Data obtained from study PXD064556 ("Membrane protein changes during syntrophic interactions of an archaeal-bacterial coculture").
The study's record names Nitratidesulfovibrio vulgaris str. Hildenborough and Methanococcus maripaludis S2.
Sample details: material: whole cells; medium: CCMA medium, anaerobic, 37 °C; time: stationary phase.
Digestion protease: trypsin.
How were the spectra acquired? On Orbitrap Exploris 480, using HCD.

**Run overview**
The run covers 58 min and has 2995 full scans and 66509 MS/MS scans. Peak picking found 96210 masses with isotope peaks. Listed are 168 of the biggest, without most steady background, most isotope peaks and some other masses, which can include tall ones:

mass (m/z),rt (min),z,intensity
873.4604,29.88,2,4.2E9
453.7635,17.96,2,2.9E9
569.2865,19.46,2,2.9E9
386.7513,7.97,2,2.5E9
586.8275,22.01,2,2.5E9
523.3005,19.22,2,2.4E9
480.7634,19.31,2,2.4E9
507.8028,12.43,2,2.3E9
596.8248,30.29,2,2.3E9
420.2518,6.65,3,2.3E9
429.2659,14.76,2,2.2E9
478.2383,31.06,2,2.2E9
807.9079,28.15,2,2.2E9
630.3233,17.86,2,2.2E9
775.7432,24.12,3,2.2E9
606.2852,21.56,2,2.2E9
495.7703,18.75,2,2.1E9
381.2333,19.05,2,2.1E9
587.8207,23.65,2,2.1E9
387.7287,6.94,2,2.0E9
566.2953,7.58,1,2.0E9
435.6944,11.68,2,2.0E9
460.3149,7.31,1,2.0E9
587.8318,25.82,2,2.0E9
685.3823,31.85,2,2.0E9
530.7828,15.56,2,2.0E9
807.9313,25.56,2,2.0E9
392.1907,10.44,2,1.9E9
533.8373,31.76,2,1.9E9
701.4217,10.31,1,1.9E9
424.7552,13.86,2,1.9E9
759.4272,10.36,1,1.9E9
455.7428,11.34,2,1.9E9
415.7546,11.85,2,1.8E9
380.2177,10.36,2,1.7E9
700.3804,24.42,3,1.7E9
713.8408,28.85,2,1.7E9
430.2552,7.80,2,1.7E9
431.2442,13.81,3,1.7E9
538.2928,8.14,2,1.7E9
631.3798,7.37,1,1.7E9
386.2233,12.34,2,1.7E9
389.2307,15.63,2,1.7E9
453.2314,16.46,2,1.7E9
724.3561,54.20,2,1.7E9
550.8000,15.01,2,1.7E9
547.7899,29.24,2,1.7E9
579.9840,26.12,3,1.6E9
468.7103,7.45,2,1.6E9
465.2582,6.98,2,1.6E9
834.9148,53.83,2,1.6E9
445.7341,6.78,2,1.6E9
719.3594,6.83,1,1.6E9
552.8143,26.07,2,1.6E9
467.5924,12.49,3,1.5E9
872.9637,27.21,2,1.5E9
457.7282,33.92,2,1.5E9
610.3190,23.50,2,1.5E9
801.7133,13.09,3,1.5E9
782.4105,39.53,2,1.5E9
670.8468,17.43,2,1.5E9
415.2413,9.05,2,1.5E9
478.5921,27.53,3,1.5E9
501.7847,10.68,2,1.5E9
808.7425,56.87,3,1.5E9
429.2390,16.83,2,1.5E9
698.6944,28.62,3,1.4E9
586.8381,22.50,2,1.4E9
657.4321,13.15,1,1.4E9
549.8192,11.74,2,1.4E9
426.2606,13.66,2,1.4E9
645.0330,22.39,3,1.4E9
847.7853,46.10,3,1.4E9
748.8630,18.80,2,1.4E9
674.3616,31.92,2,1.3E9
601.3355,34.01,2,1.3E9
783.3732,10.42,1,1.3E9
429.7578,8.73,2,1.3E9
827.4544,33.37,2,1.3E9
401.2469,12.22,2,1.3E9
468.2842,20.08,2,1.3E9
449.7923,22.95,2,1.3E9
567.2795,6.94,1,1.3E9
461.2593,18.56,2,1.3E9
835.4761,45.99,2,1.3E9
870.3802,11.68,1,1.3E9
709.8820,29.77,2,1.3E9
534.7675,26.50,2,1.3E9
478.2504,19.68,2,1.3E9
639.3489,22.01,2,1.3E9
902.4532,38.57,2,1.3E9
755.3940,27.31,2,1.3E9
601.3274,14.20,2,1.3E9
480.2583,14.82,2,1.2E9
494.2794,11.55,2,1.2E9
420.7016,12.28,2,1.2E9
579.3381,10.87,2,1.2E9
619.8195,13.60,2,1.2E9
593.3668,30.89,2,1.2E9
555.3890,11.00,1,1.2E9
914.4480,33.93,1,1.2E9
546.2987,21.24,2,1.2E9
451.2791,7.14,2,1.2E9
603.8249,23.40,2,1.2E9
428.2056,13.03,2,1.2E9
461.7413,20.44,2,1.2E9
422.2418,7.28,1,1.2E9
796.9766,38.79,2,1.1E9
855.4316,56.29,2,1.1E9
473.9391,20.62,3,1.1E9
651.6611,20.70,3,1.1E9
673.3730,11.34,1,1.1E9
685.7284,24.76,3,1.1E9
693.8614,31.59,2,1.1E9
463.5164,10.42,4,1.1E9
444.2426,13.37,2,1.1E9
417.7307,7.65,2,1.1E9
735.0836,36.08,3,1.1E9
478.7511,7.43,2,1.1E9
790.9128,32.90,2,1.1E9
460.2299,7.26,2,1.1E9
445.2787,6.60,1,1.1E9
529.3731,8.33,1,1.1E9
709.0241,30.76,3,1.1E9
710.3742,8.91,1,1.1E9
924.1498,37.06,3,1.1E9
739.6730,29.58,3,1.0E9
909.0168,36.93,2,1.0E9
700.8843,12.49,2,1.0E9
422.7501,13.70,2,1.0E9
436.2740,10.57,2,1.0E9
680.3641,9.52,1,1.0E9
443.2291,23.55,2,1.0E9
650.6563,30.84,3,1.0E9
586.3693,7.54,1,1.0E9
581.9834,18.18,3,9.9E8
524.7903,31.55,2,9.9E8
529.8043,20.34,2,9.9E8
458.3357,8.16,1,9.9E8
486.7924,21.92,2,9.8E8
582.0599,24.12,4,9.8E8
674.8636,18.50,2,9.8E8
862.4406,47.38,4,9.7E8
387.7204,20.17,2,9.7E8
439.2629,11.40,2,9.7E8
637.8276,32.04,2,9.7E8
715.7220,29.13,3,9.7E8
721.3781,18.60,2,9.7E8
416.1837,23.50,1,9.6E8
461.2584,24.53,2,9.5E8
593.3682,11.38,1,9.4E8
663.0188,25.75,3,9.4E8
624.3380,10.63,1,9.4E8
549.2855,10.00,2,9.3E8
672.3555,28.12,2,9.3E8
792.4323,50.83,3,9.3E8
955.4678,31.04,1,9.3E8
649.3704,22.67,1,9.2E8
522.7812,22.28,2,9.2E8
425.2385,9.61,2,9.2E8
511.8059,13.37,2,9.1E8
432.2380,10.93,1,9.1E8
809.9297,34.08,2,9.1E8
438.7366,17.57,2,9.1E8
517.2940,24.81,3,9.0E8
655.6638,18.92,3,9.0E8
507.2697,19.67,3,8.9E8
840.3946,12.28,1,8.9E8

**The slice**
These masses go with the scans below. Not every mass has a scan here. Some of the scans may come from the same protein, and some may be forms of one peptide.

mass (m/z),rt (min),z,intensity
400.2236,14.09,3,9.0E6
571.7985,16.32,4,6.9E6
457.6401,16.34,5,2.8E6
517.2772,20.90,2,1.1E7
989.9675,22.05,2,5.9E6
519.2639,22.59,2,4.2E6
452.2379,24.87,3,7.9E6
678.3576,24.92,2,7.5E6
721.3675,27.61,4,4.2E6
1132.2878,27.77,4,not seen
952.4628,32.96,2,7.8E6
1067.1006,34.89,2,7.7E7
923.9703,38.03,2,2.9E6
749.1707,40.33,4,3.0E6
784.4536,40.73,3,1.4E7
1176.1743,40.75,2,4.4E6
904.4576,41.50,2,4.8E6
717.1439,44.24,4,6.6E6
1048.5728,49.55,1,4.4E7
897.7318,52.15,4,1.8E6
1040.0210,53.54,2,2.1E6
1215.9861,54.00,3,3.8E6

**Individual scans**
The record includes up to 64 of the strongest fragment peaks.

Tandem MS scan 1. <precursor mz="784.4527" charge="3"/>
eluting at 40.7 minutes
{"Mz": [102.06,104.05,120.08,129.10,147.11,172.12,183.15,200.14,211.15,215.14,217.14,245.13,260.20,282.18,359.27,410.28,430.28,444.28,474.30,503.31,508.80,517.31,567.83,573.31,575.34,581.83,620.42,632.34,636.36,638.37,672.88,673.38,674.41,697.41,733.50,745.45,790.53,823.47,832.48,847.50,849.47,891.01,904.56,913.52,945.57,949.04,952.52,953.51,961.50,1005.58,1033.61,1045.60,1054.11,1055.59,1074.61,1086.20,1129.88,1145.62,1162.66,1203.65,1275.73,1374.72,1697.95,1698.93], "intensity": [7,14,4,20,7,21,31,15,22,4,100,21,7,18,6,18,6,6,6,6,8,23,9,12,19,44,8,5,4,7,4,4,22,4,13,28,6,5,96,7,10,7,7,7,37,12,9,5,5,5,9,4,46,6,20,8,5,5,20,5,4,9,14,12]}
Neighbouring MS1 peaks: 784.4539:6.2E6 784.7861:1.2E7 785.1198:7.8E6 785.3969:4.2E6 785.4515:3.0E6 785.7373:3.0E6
Rank 1: MIPIAKPILGNEEISAVTDVLK
Probability correct: 99%
Protein: DegT/DnrJ/EryC1/StrS aminotransferase (aspB-like1, Q6M0C0, Methanococcus maripaludis)
Fragment assignments: 102.06 = imm. E, 104.05 = imm. M, 129.10 = y(1)-H2O, 147.11 = y(1), 183.15 = IP-CO internal, 200.14 = AK internal, 211.15 = IP internal, 217.14 = a(2), 245.13 = b(2), 260.20 = y(2), 282.18 = PIA internal, 359.27 = y(3), 410.28 = PIAK internal, 474.30 = y(4), 575.34 = y(5), 620.42 = PIAKPI internal, 674.41 = y(6), 745.45 = y(7), 832.48 = y(8), 849.47 = y(16) 2+, 913.52 = y(17) 2+, 945.57 = y(9), 949.04 = y(18) 2+, 1005.58 = y(19) 2+, 1045.60 = y(20)-NH3 2+, 1054.11 = y(20) 2+, 1074.61 = y(10), 1203.65 = y(11), 1374.72 = y(13), 1697.95 = y(16)

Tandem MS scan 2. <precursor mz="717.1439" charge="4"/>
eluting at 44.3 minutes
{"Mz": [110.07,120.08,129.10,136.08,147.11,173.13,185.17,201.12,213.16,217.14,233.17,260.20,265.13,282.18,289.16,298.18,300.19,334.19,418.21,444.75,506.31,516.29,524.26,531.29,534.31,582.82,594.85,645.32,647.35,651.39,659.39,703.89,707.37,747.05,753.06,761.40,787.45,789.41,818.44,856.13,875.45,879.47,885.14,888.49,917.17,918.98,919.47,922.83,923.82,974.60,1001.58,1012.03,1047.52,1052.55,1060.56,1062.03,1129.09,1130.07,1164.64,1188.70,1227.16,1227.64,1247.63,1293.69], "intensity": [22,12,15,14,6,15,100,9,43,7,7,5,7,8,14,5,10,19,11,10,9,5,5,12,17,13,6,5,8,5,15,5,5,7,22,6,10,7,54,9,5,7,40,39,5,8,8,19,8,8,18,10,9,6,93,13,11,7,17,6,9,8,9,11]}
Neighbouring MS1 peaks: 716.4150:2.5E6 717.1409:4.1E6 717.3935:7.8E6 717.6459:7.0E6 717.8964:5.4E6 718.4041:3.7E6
Rank 1: VLSLPVHPSVSLDDIEYITQKIENR
Probability correct: 99%
Protein: DegT/DnrJ/EryC1/StrS aminotransferase (aspB-like1, Q6M0C0, Methanococcus maripaludis)
Fragment assignments: 110.07 = imm. H, 136.08 = imm. Y, 173.13 = LS-CO internal, 185.17 = a(2), 201.12 = LS internal, 213.16 = b(2), 282.18 = b(3)-H2O, 289.16 = y(2), 298.18 = SLP internal, 300.19 = b(3), 334.19 = PVH internal, 418.21 = y(3), 444.75 = y(7) 2+, 506.31 = b(10)-H2O 2+, 531.29 = y(4), 582.82 = y(9) 2+, 647.35 = y(10) 2+, 659.39 = y(5), 703.89 = y(11) 2+, 707.37 = y(18) 3+, 753.06 = y(19) 3+, 761.40 = y(12) 2+, 787.45 = y(6), 818.44 = y(21) 3+, 856.13 = y(22) 3+, 875.45 = y(14) 2+, 885.14 = y(23) 3+, 888.49 = y(7), 918.98 = y(15) 2+, 922.83 = y(24) 3+, 1001.58 = y(8), 1012.03 = y(17) 2+, 1060.56 = y(18) 2+, 1129.09 = y(19) 2+, 1164.64 = y(9), 1227.16 = y(21) 2+, 1293.69 = y(10)

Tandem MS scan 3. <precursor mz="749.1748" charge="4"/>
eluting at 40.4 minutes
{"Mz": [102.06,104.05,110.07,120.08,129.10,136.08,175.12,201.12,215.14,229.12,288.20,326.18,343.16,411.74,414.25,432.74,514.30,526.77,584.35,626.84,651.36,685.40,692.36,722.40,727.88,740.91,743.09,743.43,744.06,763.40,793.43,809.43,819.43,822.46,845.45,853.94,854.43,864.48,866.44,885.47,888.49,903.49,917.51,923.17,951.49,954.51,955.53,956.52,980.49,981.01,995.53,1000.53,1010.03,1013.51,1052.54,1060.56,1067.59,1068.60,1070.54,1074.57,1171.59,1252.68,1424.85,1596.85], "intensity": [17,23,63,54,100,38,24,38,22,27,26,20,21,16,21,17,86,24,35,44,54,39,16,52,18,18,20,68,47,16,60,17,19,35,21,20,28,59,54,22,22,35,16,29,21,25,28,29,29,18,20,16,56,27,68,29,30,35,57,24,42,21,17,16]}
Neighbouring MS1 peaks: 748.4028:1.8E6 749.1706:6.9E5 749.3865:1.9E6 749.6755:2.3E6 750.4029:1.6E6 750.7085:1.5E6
Rank 1: KVLSLPVHPSVSLDDIEYITQKIENR
Probability correct: 60%
Other candidates: anything else 40%
Protein: DegT/DnrJ/EryC1/StrS aminotransferase (aspB-like1, Q6M0C0, Methanococcus maripaludis), if the peptide is right
Fragment assignments: 102.06 = imm. E, 110.07 = imm. H, 136.08 = imm. Y, 175.12 = y(1), 866.44 = y(14)-H2O 2+, 888.49 = y(7), 1060.56 = y(18) 2+
Looks chimeric with: LTVRENLEIILEHTGLPAAR, charge 3, m/z 749.10; its peaks: 215.14 = b(2), 414.25 = y(4), 584.35 = y(6), 685.40 = y(7), 822.46 = y(8), 955.53 = b(8), 1068.60 = b(9)

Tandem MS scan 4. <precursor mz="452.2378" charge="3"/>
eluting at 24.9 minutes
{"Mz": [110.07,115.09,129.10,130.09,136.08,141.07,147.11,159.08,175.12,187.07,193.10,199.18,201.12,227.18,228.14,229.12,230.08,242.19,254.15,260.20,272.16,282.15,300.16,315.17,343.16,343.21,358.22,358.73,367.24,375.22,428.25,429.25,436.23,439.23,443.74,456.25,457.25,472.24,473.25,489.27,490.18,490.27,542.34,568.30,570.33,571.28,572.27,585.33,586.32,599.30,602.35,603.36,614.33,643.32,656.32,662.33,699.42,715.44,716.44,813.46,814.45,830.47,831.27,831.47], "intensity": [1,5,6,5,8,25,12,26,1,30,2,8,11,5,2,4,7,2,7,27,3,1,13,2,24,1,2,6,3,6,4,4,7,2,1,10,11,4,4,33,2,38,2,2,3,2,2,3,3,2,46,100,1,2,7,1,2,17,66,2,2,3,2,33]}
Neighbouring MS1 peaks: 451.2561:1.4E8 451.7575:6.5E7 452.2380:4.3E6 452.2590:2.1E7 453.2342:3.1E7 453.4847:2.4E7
Rank 1: YLHTALGYNFR
Probability correct: 90%
Protein: DegT/DnrJ/EryC1/StrS aminotransferase (aspB-like1, Q6M0C0, Methanococcus maripaludis)
Fragment assignments: 110.07 = imm. H, 136.08 = imm. Y, 175.12 = y(1), 436.23 = y(3), 568.30 = b(5)-H2O, 656.32 = y(5)
Looks chimeric with: ADILNDIK, charge 2, m/z 451.26; its peaks: 147.11 = y(1), 187.07 = b(2), 260.20 = y(2), 300.16 = b(3), 375.22 = y(3), 489.27 = y(4), 602.35 = y(5), 715.44 = y(6), 830.47 = y(7)

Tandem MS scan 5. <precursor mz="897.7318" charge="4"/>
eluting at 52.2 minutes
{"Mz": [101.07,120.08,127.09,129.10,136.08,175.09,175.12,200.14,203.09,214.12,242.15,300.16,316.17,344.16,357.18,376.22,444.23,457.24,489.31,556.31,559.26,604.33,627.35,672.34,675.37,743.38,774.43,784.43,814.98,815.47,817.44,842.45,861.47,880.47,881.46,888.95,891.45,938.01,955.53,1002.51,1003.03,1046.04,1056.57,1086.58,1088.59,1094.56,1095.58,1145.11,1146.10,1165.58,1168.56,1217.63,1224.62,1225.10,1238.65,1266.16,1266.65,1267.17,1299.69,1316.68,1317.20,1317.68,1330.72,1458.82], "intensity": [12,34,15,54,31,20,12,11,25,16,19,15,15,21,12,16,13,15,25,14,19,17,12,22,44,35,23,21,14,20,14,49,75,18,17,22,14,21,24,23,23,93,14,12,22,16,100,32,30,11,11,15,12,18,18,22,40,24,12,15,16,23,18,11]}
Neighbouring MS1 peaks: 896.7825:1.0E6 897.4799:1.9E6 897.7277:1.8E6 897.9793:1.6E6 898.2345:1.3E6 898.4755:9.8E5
Rank 1: no peptide assigned
Several fragments fit a peptide of similar m/z: AMLQDIAVLTGGQVVSEDMGIKLENISVADLGTAK, charge 4, m/z 897.47; its peaks: 203.09 = b(2), 316.17 = b(3), 376.22 = y(4), 444.23 = b(4), 559.26 = b(5), 604.33 = y(6), 672.34 = b(6), 675.37 = y(7), 743.38 = b(7), 774.43 = y(8), 861.47 = y(9), 955.53 = b(9), 1056.57 = b(10), 1088.59 = y(11), 1217.63 = y(12), 1330.72 = y(13), 1458.82 = y(14)

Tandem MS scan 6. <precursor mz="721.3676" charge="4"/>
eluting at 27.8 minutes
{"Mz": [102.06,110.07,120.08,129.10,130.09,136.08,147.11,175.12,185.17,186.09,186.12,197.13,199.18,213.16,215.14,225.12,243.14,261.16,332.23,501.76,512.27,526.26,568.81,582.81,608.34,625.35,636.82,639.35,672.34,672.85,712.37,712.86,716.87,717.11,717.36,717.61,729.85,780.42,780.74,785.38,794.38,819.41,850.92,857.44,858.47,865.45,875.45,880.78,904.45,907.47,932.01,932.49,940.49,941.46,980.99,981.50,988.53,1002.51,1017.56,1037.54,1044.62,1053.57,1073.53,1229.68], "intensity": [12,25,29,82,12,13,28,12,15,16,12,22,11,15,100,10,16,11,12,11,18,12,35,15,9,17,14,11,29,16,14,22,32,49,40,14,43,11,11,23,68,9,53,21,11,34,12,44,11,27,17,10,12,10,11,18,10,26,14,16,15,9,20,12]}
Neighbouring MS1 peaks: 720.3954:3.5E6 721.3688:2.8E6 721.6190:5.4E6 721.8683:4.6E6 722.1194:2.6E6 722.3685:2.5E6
Rank 1: EIADDHKLFLIEDAAQAHGAEFEGKK
Probability correct: 99%
Protein: DegT/DnrJ/EryC1/StrS aminotransferase (aspB-like1, Q6M0C0, Methanococcus maripaludis)
Fragment assignments: 102.06 = a(1), 110.07 = imm. H, 120.08 = imm. F, 129.10 = y(1)-H2O, 130.09 = y(1)-NH3, 147.11 = y(1), 186.12 = GK internal, 215.14 = a(2), 225.12 = b(2)-H2O, 243.14 = b(2), 261.16 = LF internal, 332.23 = y(3), 501.76 = y(9) 2+, 526.26 = b(9)-H2O 2+, 582.81 = b(10)-H2O 2+, 608.34 = y(5), 636.82 = y(12) 2+, 639.35 = b(11)-H2O 2+, 672.34 = y(13) 2+, 716.87 = parent-H2O 4+, 717.11 = parent-NH3 4+, 717.36 = parent-NH3 4+ isotope, 729.85 = y(14) 2+, 780.42 = y(21) 3+, 785.38 = y(15)-H2O 2+, 794.38 = y(15) 2+, 850.92 = y(16) 2+, 865.45 = y(8), 880.78 = y(24) 3+, 904.45 = b(8)-H2O, 907.47 = y(17) 2+, 980.99 = y(18) 2+, 981.50 = y(18) 2+ isotope, 1002.51 = y(9), 1037.54 = y(19) 2+, 1073.53 = y(10)

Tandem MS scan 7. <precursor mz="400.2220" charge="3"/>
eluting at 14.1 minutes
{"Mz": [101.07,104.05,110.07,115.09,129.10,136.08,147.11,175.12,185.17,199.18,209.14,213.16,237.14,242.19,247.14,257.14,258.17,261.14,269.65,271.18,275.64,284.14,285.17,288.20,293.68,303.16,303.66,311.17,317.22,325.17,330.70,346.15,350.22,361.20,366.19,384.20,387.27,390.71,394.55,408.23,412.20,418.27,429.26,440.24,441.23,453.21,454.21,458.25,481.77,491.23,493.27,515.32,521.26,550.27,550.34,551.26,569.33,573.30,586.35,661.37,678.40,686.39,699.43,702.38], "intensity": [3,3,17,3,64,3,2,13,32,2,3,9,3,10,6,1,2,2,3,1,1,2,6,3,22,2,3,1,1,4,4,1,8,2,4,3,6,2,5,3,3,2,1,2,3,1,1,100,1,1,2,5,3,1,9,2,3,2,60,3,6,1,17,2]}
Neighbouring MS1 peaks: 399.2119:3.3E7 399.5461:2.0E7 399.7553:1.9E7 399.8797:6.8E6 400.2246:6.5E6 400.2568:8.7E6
Rank 1: HVFHQYVLR
Probability correct: 99%
Protein: DegT/DnrJ/EryC1/StrS aminotransferase (aspB-like1, Q6M0C0, Methanococcus maripaludis)
Fragment assignments: 101.07 = imm. Q, 110.07 = imm. H, 136.08 = imm. Y, 175.12 = y(1), 209.14 = a(2), 237.14 = b(2), 261.14 = b(4) 2+, 271.18 = y(2)-NH3, 288.20 = y(2), 325.17 = b(5) 2+, 366.19 = b(3)-H2O, 384.20 = b(3), 387.27 = y(3), 394.55 = parent-NH3 3+, 408.23 = y(6) 2+, 481.77 = y(7) 2+, 493.27 = a(4), 521.26 = b(4), 661.37 = y(5)-NH3, 678.40 = y(5)
Looks chimeric with: SVHEPMPTGIK, charge 3, m/z 399.21; its peaks: 147.11 = y(1), 317.22 = y(3), 418.27 = y(4), 453.21 = b(4), 515.32 = y(5), 550.27 = b(5)

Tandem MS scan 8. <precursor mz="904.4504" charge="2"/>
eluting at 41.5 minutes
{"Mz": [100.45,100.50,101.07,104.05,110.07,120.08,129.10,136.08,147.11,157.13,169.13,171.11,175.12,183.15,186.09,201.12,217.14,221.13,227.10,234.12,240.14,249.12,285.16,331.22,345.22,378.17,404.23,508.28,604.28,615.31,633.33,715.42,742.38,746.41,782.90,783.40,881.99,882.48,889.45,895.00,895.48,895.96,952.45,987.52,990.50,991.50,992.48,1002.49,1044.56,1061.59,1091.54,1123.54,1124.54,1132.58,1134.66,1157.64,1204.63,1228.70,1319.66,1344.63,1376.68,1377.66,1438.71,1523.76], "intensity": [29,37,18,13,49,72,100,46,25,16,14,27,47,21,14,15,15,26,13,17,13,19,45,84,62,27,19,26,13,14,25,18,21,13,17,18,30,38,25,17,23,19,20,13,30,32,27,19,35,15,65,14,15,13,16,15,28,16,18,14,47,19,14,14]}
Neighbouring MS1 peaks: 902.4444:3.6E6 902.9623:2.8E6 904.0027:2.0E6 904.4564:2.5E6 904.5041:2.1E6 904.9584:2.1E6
Rank 1: IGNFGDITTFSFYPTK
Probability correct: 99%
Protein: DegT/DnrJ/EryC1/StrS aminotransferase (aspB-like1, Q6M0C0, Methanococcus maripaludis)
Fragment assignments: 120.08 = imm. F, 129.10 = y(1)-H2O, 136.08 = imm. Y, 147.11 = y(1), 171.11 = b(2), 285.16 = b(3), 345.22 = y(3), 508.28 = y(4), 604.28 = b(6), 742.38 = y(6), 889.45 = y(7), 990.50 = y(8), 991.50 = y(8) isotope, 1091.54 = y(9), 1204.63 = y(10), 1319.66 = y(11), 1376.68 = y(12), 1523.76 = y(13)

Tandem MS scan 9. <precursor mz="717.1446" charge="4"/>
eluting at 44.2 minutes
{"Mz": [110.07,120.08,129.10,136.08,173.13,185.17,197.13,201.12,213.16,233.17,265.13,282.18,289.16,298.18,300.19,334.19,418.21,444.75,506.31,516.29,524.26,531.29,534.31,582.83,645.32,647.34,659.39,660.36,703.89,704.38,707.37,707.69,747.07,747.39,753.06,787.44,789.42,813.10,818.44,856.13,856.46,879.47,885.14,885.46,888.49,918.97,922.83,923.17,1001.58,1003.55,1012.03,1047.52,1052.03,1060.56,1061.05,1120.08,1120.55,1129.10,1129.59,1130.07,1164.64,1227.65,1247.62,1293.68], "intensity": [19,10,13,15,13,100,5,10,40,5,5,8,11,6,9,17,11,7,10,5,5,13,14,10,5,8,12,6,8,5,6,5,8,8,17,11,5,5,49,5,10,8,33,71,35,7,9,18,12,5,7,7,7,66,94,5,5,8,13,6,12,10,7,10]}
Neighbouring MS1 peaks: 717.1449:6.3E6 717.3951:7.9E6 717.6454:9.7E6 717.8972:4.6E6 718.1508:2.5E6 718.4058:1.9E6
The same precursor as scan 2 and at about the same time. The peaks in common include scan 2's y(18) 2+, y(18) 3+, y(19) 2+, y(19) 3+, y(21) 3+, y(22) 3+, y(23) 3+ and y(24) 3+.
Rank 1: VLSLPVHPSVSLDDIEYITQKIENR
Probability correct: 99%
Protein: DegT/DnrJ/EryC1/StrS aminotransferase (aspB-like1, Q6M0C0, Methanococcus maripaludis)
Fragment assignments: 110.07 = imm. H, 136.08 = imm. Y, 173.13 = LS-CO internal, 185.17 = a(2), 197.13 = PV internal, 201.12 = LS internal, 213.16 = b(2), 282.18 = b(3)-H2O, 289.16 = y(2), 298.18 = SLP internal, 300.19 = b(3), 334.19 = PVH internal, 418.21 = y(3), 444.75 = y(7) 2+, 506.31 = b(10)-H2O 2+, 531.29 = y(4), 582.83 = y(9) 2+, 647.34 = y(10) 2+, 659.39 = y(5), 703.89 = y(11) 2+, 707.37 = y(18) 3+, 753.06 = y(19) 3+, 787.44 = y(6), 818.44 = y(21) 3+, 856.13 = y(22) 3+, 856.46 = y(22) 3+ isotope, 885.14 = y(23) 3+, 888.49 = y(7), 918.97 = y(15) 2+, 922.83 = y(24) 3+, 923.17 = y(24) 3+ isotope, 1001.58 = y(8), 1012.03 = y(17) 2+, 1052.03 = y(18)-NH3 2+, 1060.56 = y(18) 2+, 1061.05 = y(18) 2+ isotope, 1120.08 = y(19)-H2O 2+, 1129.10 = y(19) 2+, 1164.64 = y(9), 1293.68 = y(10)

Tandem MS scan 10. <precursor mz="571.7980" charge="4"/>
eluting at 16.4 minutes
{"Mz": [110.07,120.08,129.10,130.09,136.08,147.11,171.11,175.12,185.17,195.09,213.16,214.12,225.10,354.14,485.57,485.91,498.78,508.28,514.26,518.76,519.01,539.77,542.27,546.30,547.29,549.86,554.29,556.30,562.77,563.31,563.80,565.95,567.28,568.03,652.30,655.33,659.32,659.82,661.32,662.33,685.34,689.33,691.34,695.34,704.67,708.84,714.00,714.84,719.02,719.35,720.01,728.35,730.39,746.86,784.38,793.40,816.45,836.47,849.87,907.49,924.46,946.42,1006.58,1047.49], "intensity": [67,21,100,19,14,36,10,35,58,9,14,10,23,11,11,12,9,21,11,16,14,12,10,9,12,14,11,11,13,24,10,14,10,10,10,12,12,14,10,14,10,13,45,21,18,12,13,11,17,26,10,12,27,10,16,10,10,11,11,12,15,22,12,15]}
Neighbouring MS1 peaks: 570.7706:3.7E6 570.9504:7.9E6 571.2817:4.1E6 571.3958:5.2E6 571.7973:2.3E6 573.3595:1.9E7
Rank 1: VISHELLDHEDAGLHEDVKK
Probability correct: 90%
Protein: Uncharacterized protein (MMP0761, Q6LZ68, Methanococcus maripaludis)
Fragment assignments: 110.07 = imm. H, 129.10 = y(1)-H2O, 130.09 = y(1)-NH3, 147.11 = y(1), 185.17 = a(2), 213.16 = b(2), 354.14 = SHE internal, 498.78 = y(9) 2+, 518.76 = y(18) 4+, 519.01 = y(18) 4+ isotope, 547.29 = y(10)-H2O 2+, 556.30 = y(10) 2+, 662.33 = y(17) 3+, 691.34 = y(18) 3+, 708.84 = b(13) 2+, 746.86 = y(13) 2+, 907.49 = b(8), 924.46 = y(16) 2+

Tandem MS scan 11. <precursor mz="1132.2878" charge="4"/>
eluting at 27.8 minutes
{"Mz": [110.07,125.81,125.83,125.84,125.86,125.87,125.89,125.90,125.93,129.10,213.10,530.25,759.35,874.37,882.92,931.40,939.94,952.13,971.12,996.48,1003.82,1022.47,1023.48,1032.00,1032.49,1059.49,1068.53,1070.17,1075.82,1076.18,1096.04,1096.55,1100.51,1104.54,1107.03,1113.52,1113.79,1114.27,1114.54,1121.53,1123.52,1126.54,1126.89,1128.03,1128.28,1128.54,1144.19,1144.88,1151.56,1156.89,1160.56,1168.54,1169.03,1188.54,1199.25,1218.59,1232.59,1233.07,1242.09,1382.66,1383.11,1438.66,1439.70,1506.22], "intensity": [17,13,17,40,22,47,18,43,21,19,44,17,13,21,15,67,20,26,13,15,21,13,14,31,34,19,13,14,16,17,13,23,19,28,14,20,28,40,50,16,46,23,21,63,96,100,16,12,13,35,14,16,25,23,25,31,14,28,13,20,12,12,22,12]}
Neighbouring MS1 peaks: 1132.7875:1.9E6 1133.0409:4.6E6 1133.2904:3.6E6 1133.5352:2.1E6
Rank 1: no peptide assigned

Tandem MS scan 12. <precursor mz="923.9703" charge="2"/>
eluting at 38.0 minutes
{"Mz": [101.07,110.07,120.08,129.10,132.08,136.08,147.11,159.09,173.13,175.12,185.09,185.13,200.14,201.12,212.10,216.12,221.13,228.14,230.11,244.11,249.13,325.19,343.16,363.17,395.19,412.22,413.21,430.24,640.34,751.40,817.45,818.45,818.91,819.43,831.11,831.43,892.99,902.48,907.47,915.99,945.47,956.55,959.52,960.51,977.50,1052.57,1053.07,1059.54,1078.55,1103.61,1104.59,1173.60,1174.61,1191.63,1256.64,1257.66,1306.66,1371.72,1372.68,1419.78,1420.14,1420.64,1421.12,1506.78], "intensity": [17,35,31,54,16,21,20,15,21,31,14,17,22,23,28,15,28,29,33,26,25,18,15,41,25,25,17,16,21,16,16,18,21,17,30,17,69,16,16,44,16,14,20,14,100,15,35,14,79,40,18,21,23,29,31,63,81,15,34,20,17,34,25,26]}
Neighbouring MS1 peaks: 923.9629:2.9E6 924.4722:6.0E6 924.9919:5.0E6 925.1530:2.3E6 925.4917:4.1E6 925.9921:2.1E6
Rank 1: TFNIDPNEVLENINSK
Probability correct: 90%
Protein: DegT/DnrJ/EryC1/StrS aminotransferase (aspB-like1, Q6M0C0, Methanococcus maripaludis)
Fragment assignments: 120.08 = imm. F, 129.10 = y(1)-H2O, 147.11 = y(1), 221.13 = a(2), 249.13 = b(2), 363.17 = b(3), 817.45 = y(7)

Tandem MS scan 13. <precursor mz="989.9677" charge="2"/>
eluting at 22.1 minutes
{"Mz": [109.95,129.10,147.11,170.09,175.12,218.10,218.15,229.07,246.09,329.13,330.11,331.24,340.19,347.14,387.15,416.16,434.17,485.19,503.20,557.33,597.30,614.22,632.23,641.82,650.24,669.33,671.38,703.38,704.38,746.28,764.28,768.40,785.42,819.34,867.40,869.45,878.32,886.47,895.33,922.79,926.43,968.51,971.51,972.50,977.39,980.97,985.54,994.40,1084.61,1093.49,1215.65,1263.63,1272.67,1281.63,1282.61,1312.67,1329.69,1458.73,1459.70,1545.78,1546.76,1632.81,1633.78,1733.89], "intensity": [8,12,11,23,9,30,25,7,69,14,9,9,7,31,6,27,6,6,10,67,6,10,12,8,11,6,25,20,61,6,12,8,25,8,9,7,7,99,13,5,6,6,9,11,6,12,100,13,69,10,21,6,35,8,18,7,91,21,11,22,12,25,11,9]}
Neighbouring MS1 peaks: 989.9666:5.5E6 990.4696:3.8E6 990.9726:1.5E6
Rank 1: NMTSSEGGMVVTNNPEIAK
Probability correct: 99%
Protein: DegT/DnrJ/EryC1/StrS aminotransferase (aspB-like1, Q6M0C0, Methanococcus maripaludis)
Fragment assignments: 129.10 = y(1)-H2O, 147.11 = y(1), 218.10 = a(2), 218.15 = y(2), 229.07 = b(2)-NH3, 246.09 = b(2), 329.13 = b(3)-H2O, 330.11 = b(3)-NH3, 331.24 = y(3), 340.19 = PEI internal, 347.14 = b(3), 416.16 = b(4)-H2O, 434.17 = b(4), 503.20 = b(5)-H2O, 557.33 = y(5), 632.23 = b(6)-H2O, 671.38 = y(6), 746.28 = b(8)-H2O, 768.40 = y(7)-NH3, 785.42 = y(7), 886.47 = y(8), 895.33 = b(9), 968.51 = y(9)-NH3, 980.97 = parent-H2O 2+, 985.54 = y(9), 994.40 = b(10), 1084.61 = y(10), 1215.65 = y(11), 1272.67 = y(12), 1312.67 = y(13)-NH3, 1329.69 = y(13), 1458.73 = y(14), 1545.78 = y(15), 1632.81 = y(16)

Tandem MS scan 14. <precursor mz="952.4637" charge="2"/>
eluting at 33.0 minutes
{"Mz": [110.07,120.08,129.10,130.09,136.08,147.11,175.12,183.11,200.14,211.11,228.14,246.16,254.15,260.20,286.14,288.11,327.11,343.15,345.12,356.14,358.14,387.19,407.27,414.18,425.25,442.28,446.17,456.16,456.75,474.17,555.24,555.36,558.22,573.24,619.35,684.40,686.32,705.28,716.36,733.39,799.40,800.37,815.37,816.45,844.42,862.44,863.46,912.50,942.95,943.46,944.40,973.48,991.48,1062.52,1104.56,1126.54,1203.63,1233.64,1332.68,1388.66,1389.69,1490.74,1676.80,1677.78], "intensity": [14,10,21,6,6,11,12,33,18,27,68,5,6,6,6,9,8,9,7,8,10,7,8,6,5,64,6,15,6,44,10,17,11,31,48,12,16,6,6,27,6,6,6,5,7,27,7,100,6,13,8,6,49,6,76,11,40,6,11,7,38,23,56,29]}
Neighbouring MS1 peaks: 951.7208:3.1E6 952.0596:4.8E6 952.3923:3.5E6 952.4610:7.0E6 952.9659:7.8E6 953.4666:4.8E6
Rank 1: NLDAGTSTGTRPMTSPAAR
Probability correct: 25%
Other candidates: anything else 75%
Protein: DNA topoisomerase (topB, Q729N4, Nitratidesulfovibrio vulgaris), if the peptide is right
Fragment assignments: 175.12 = y(1), 200.14 = a(2), 211.11 = b(2)-NH3, 228.14 = b(2), 246.16 = y(2), 286.14 = TSP internal, 555.24 = b(6)-NH3, 1332.68 = y(13), 1490.74 = y(15), 1676.80 = y(17)

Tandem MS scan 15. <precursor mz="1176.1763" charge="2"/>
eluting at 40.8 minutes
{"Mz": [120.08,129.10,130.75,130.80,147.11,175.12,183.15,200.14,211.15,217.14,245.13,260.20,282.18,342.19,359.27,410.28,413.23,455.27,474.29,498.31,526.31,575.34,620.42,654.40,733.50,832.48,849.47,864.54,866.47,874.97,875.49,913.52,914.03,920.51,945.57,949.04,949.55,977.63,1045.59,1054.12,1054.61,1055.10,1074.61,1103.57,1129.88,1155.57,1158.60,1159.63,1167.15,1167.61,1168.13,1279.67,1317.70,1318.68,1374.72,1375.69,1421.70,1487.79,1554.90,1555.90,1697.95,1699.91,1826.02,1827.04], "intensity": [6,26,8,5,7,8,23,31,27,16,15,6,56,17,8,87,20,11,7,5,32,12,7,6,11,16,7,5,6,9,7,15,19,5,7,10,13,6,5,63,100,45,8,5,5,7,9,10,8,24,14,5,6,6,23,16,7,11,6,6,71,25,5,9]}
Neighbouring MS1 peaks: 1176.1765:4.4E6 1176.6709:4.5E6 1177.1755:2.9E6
Same neutral mass as scan 1, in a different charge state and at about the same time. The peaks in common include that scan's y(9), y(10), y(13), y(16), y(16) 2+, y(17) 2+, y(18) 2+ and y(20) 2+.
Rank 1: MIPIAKPILGNEEISAVTDVLK
Probability correct: 99%
Protein: DegT/DnrJ/EryC1/StrS aminotransferase (aspB-like1, Q6M0C0, Methanococcus maripaludis)
Fragment assignments: 129.10 = y(1)-H2O, 147.11 = y(1), 217.14 = a(2), 245.13 = b(2), 260.20 = y(2), 282.18 = PIA internal, 342.19 = b(3), 359.27 = y(3), 410.28 = PIAK internal, 455.27 = b(4), 474.29 = y(4), 498.31 = a(5), 526.31 = b(5), 575.34 = y(5), 654.40 = b(6), 832.48 = y(8), 849.47 = y(16) 2+, 864.54 = b(8), 913.52 = y(17) 2+, 914.03 = y(17) 2+ isotope, 945.57 = y(9), 949.04 = y(18) 2+, 949.55 = y(18) 2+ isotope, 977.63 = b(9), 1045.59 = y(20)-NH3 2+, 1054.12 = y(20) 2+, 1074.61 = y(10), 1167.15 = parent-H2O 2+, 1317.70 = y(12), 1374.72 = y(13), 1487.79 = y(14), 1697.95 = y(16), 1826.02 = y(17), 1827.04 = y(17) isotope

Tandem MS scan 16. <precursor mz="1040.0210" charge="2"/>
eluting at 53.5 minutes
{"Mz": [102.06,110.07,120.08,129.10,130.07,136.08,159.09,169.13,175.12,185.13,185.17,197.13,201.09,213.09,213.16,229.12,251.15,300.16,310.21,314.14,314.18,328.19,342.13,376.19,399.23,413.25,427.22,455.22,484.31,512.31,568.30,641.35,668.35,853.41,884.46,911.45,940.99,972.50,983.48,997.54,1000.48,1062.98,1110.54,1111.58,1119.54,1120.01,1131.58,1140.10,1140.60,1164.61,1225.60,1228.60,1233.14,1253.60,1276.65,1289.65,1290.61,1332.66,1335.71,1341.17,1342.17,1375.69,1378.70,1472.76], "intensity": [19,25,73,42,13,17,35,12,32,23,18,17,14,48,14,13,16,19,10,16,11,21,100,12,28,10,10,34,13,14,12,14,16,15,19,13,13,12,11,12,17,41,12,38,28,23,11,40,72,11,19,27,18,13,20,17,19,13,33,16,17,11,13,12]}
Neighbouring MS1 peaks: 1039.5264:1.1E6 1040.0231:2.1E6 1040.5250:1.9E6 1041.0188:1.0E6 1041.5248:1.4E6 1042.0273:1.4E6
Rank 1: not identified

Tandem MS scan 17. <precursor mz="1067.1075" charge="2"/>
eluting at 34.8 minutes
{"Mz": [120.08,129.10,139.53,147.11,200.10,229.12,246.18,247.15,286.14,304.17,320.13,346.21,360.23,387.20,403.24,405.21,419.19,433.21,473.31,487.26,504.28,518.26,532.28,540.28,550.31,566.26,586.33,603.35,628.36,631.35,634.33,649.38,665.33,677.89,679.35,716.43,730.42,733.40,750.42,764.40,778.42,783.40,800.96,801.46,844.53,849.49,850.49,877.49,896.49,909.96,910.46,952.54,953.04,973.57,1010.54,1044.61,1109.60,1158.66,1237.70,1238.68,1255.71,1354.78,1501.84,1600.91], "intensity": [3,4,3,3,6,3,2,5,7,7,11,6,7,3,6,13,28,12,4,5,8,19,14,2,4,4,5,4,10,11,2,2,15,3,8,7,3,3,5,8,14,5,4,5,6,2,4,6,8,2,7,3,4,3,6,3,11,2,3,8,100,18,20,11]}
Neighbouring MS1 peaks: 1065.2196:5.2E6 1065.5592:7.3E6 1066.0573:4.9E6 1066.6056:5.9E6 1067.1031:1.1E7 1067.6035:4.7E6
Rank 1: none found

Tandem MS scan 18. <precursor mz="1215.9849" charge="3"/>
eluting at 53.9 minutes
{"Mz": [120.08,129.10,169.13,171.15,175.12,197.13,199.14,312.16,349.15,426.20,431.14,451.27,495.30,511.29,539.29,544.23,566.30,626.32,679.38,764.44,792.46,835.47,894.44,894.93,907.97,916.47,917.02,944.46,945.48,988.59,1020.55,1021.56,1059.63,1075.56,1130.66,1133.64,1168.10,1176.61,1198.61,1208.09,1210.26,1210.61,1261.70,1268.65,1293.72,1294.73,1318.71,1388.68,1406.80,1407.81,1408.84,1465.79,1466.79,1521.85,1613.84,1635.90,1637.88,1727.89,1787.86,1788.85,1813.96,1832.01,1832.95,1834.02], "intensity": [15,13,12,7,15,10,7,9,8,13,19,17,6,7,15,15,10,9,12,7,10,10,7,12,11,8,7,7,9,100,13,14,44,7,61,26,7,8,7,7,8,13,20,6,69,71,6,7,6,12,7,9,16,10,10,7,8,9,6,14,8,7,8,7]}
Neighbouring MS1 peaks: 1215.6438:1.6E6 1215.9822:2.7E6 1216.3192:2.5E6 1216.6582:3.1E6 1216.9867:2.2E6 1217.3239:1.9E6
Rank 1: no peptide assigned

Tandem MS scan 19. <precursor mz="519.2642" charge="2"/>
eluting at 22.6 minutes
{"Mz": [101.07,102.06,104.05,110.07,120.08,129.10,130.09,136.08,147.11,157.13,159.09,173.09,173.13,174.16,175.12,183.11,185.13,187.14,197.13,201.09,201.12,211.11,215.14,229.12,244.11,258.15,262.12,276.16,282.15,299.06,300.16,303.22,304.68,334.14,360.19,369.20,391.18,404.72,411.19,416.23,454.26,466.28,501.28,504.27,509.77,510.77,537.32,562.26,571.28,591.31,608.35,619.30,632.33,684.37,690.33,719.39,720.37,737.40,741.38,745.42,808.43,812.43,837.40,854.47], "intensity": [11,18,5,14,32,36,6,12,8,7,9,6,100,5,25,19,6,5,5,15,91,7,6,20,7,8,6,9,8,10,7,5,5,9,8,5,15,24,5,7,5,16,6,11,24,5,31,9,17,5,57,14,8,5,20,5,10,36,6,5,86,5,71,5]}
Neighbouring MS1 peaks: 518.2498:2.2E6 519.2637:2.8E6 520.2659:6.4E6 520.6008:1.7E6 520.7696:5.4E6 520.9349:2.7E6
Rank 1: TVFADIDEK
Probability correct: 99%
Protein: DegT/DnrJ/EryC1/StrS aminotransferase (aspB-like1, Q6M0C0, Methanococcus maripaludis)
Fragment assignments: 102.06 = imm. E, 120.08 = imm. F, 129.10 = y(1)-H2O, 130.09 = y(1)-NH3, 147.11 = y(1), 173.13 = a(2), 183.11 = b(2)-H2O, 201.12 = b(2), 258.15 = y(2)-H2O, 276.16 = y(2), 300.16 = ADI internal, 334.14 = FAD internal, 391.18 = y(3), 504.27 = y(4), 619.30 = y(5), 690.33 = y(6), 837.40 = y(7)

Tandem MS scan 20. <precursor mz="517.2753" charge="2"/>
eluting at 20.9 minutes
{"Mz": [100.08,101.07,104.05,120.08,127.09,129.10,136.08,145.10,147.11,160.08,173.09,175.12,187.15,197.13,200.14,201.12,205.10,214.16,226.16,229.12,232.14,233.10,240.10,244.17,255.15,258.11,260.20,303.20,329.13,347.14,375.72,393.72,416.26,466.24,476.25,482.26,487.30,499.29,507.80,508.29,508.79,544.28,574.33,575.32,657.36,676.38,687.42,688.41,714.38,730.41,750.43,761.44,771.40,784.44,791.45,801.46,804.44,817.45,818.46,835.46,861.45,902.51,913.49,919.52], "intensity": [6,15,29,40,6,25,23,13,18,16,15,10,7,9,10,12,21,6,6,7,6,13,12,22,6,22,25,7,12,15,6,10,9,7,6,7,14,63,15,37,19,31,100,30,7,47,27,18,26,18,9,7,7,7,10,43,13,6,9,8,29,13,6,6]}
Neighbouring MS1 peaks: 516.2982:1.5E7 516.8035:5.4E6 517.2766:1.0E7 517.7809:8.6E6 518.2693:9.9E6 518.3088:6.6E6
Rank 1: MTNISAAIGR
Probability correct: 90%
Protein: DegT/DnrJ/EryC1/StrS aminotransferase (aspB-like1, Q6M0C0, Methanococcus maripaludis)
Fragment assignments: 104.05 = imm. M, 175.12 = y(1), 205.10 = a(2), 232.14 = y(2), 233.10 = b(2), 329.13 = b(3)-H2O, 347.14 = b(3), 416.26 = y(4), 487.30 = y(5), 574.33 = y(6), 687.42 = y(7), 784.44 = y(8)-NH3, 801.46 = y(8), 902.51 = y(9)
Looks chimeric with: VEQPLGFSR, charge 2, m/z 516.78; its peaks: 229.12 = b(2), 466.24 = y(4), 676.38 = y(6), 771.40 = b(7), 804.44 = y(7)

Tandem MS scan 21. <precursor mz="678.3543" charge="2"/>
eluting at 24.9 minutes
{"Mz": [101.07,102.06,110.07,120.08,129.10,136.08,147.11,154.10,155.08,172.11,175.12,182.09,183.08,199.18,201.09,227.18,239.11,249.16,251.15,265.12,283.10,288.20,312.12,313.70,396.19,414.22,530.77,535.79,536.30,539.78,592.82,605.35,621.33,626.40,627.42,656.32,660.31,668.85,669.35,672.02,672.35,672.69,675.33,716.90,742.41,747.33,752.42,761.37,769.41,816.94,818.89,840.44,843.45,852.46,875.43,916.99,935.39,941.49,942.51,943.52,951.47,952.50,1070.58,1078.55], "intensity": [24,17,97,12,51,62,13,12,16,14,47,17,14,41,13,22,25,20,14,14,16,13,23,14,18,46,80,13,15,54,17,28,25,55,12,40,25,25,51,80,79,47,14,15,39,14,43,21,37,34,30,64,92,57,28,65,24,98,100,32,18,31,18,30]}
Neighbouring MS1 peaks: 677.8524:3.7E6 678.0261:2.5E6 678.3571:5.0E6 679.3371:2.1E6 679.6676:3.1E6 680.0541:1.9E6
Rank 1: YLHTALGYNFR via the M+1 peak
Probability correct: 99%
Protein: DegT/DnrJ/EryC1/StrS aminotransferase (aspB-like1, Q6M0C0, Methanococcus maripaludis)
Fragment assignments: 110.07 = imm. H, 120.08 = imm. F, 136.08 = imm. Y, 175.12 = y(1), 249.16 = a(2), 414.22 = b(3), 530.77 = y(9)-H2O 2+, 539.78 = y(9) 2+, 656.32 = y(5), 769.41 = y(6), 840.44 = y(7), 941.49 = y(8), 1078.55 = y(9)

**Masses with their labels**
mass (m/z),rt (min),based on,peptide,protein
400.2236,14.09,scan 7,HVFHQYVLR,aspB-like1
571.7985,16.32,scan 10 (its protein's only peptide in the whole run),VISHELLDHEDAGLHEDVKK,Uncharacterized protein (Q6LZ68) (rests on one peptide)
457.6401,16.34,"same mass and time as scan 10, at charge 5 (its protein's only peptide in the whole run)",VISHELLDHEDAGLHEDVKK,Uncharacterized protein (Q6LZ68) (rests on one peptide)
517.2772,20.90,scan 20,MTNISAAIGR,aspB-like1
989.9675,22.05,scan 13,NMTSSEGGMVVTNNPEIAK,aspB-like1
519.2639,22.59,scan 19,TVFADIDEK,aspB-like1
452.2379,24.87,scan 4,YLHTALGYNFR,aspB-like1
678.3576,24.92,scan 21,YLHTALGYNFR via the M+1 peak,aspB-like1
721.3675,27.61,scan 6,EIADDHKLFLIEDAAQAHGAEFEGKK,aspB-like1
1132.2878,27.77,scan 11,unassigned,-
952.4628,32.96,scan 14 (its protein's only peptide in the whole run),NLDAGTSTGTRPMTSPAAR (only a guess),"topB, if the peptide is right (rests on one peptide)"
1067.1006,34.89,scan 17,unassigned,-
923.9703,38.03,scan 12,TFNIDPNEVLENINSK,aspB-like1
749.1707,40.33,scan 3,KVLSLPVHPSVSLDDIEYITQKIENR (uncertain),"aspB-like1, if the peptide is right"
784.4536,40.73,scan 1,MIPIAKPILGNEEISAVTDVLK,aspB-like1
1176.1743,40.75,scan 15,MIPIAKPILGNEEISAVTDVLK,aspB-like1
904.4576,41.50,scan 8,IGNFGDITTFSFYPTK,aspB-like1
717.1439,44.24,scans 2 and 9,VLSLPVHPSVSLDDIEYITQKIENR,aspB-like1
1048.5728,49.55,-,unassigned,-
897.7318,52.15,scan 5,unassigned,-
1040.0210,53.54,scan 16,unassigned,-
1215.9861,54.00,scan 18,unassigned,-

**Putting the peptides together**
- Scans 1, 2, 4, 6, 7, 8, 9, 12, 13, 15, 19, 20 and 21: 10 peptides of DegT/DnrJ/EryC1/StrS aminotransferase (aspB-like1, Q6M0C0, Methanococcus maripaludis). These scans cover residues 1-22, 94-118, 139-199, 213-233, 274-282 and 339-363 of its 367 residues. Scan 3 may belong here too.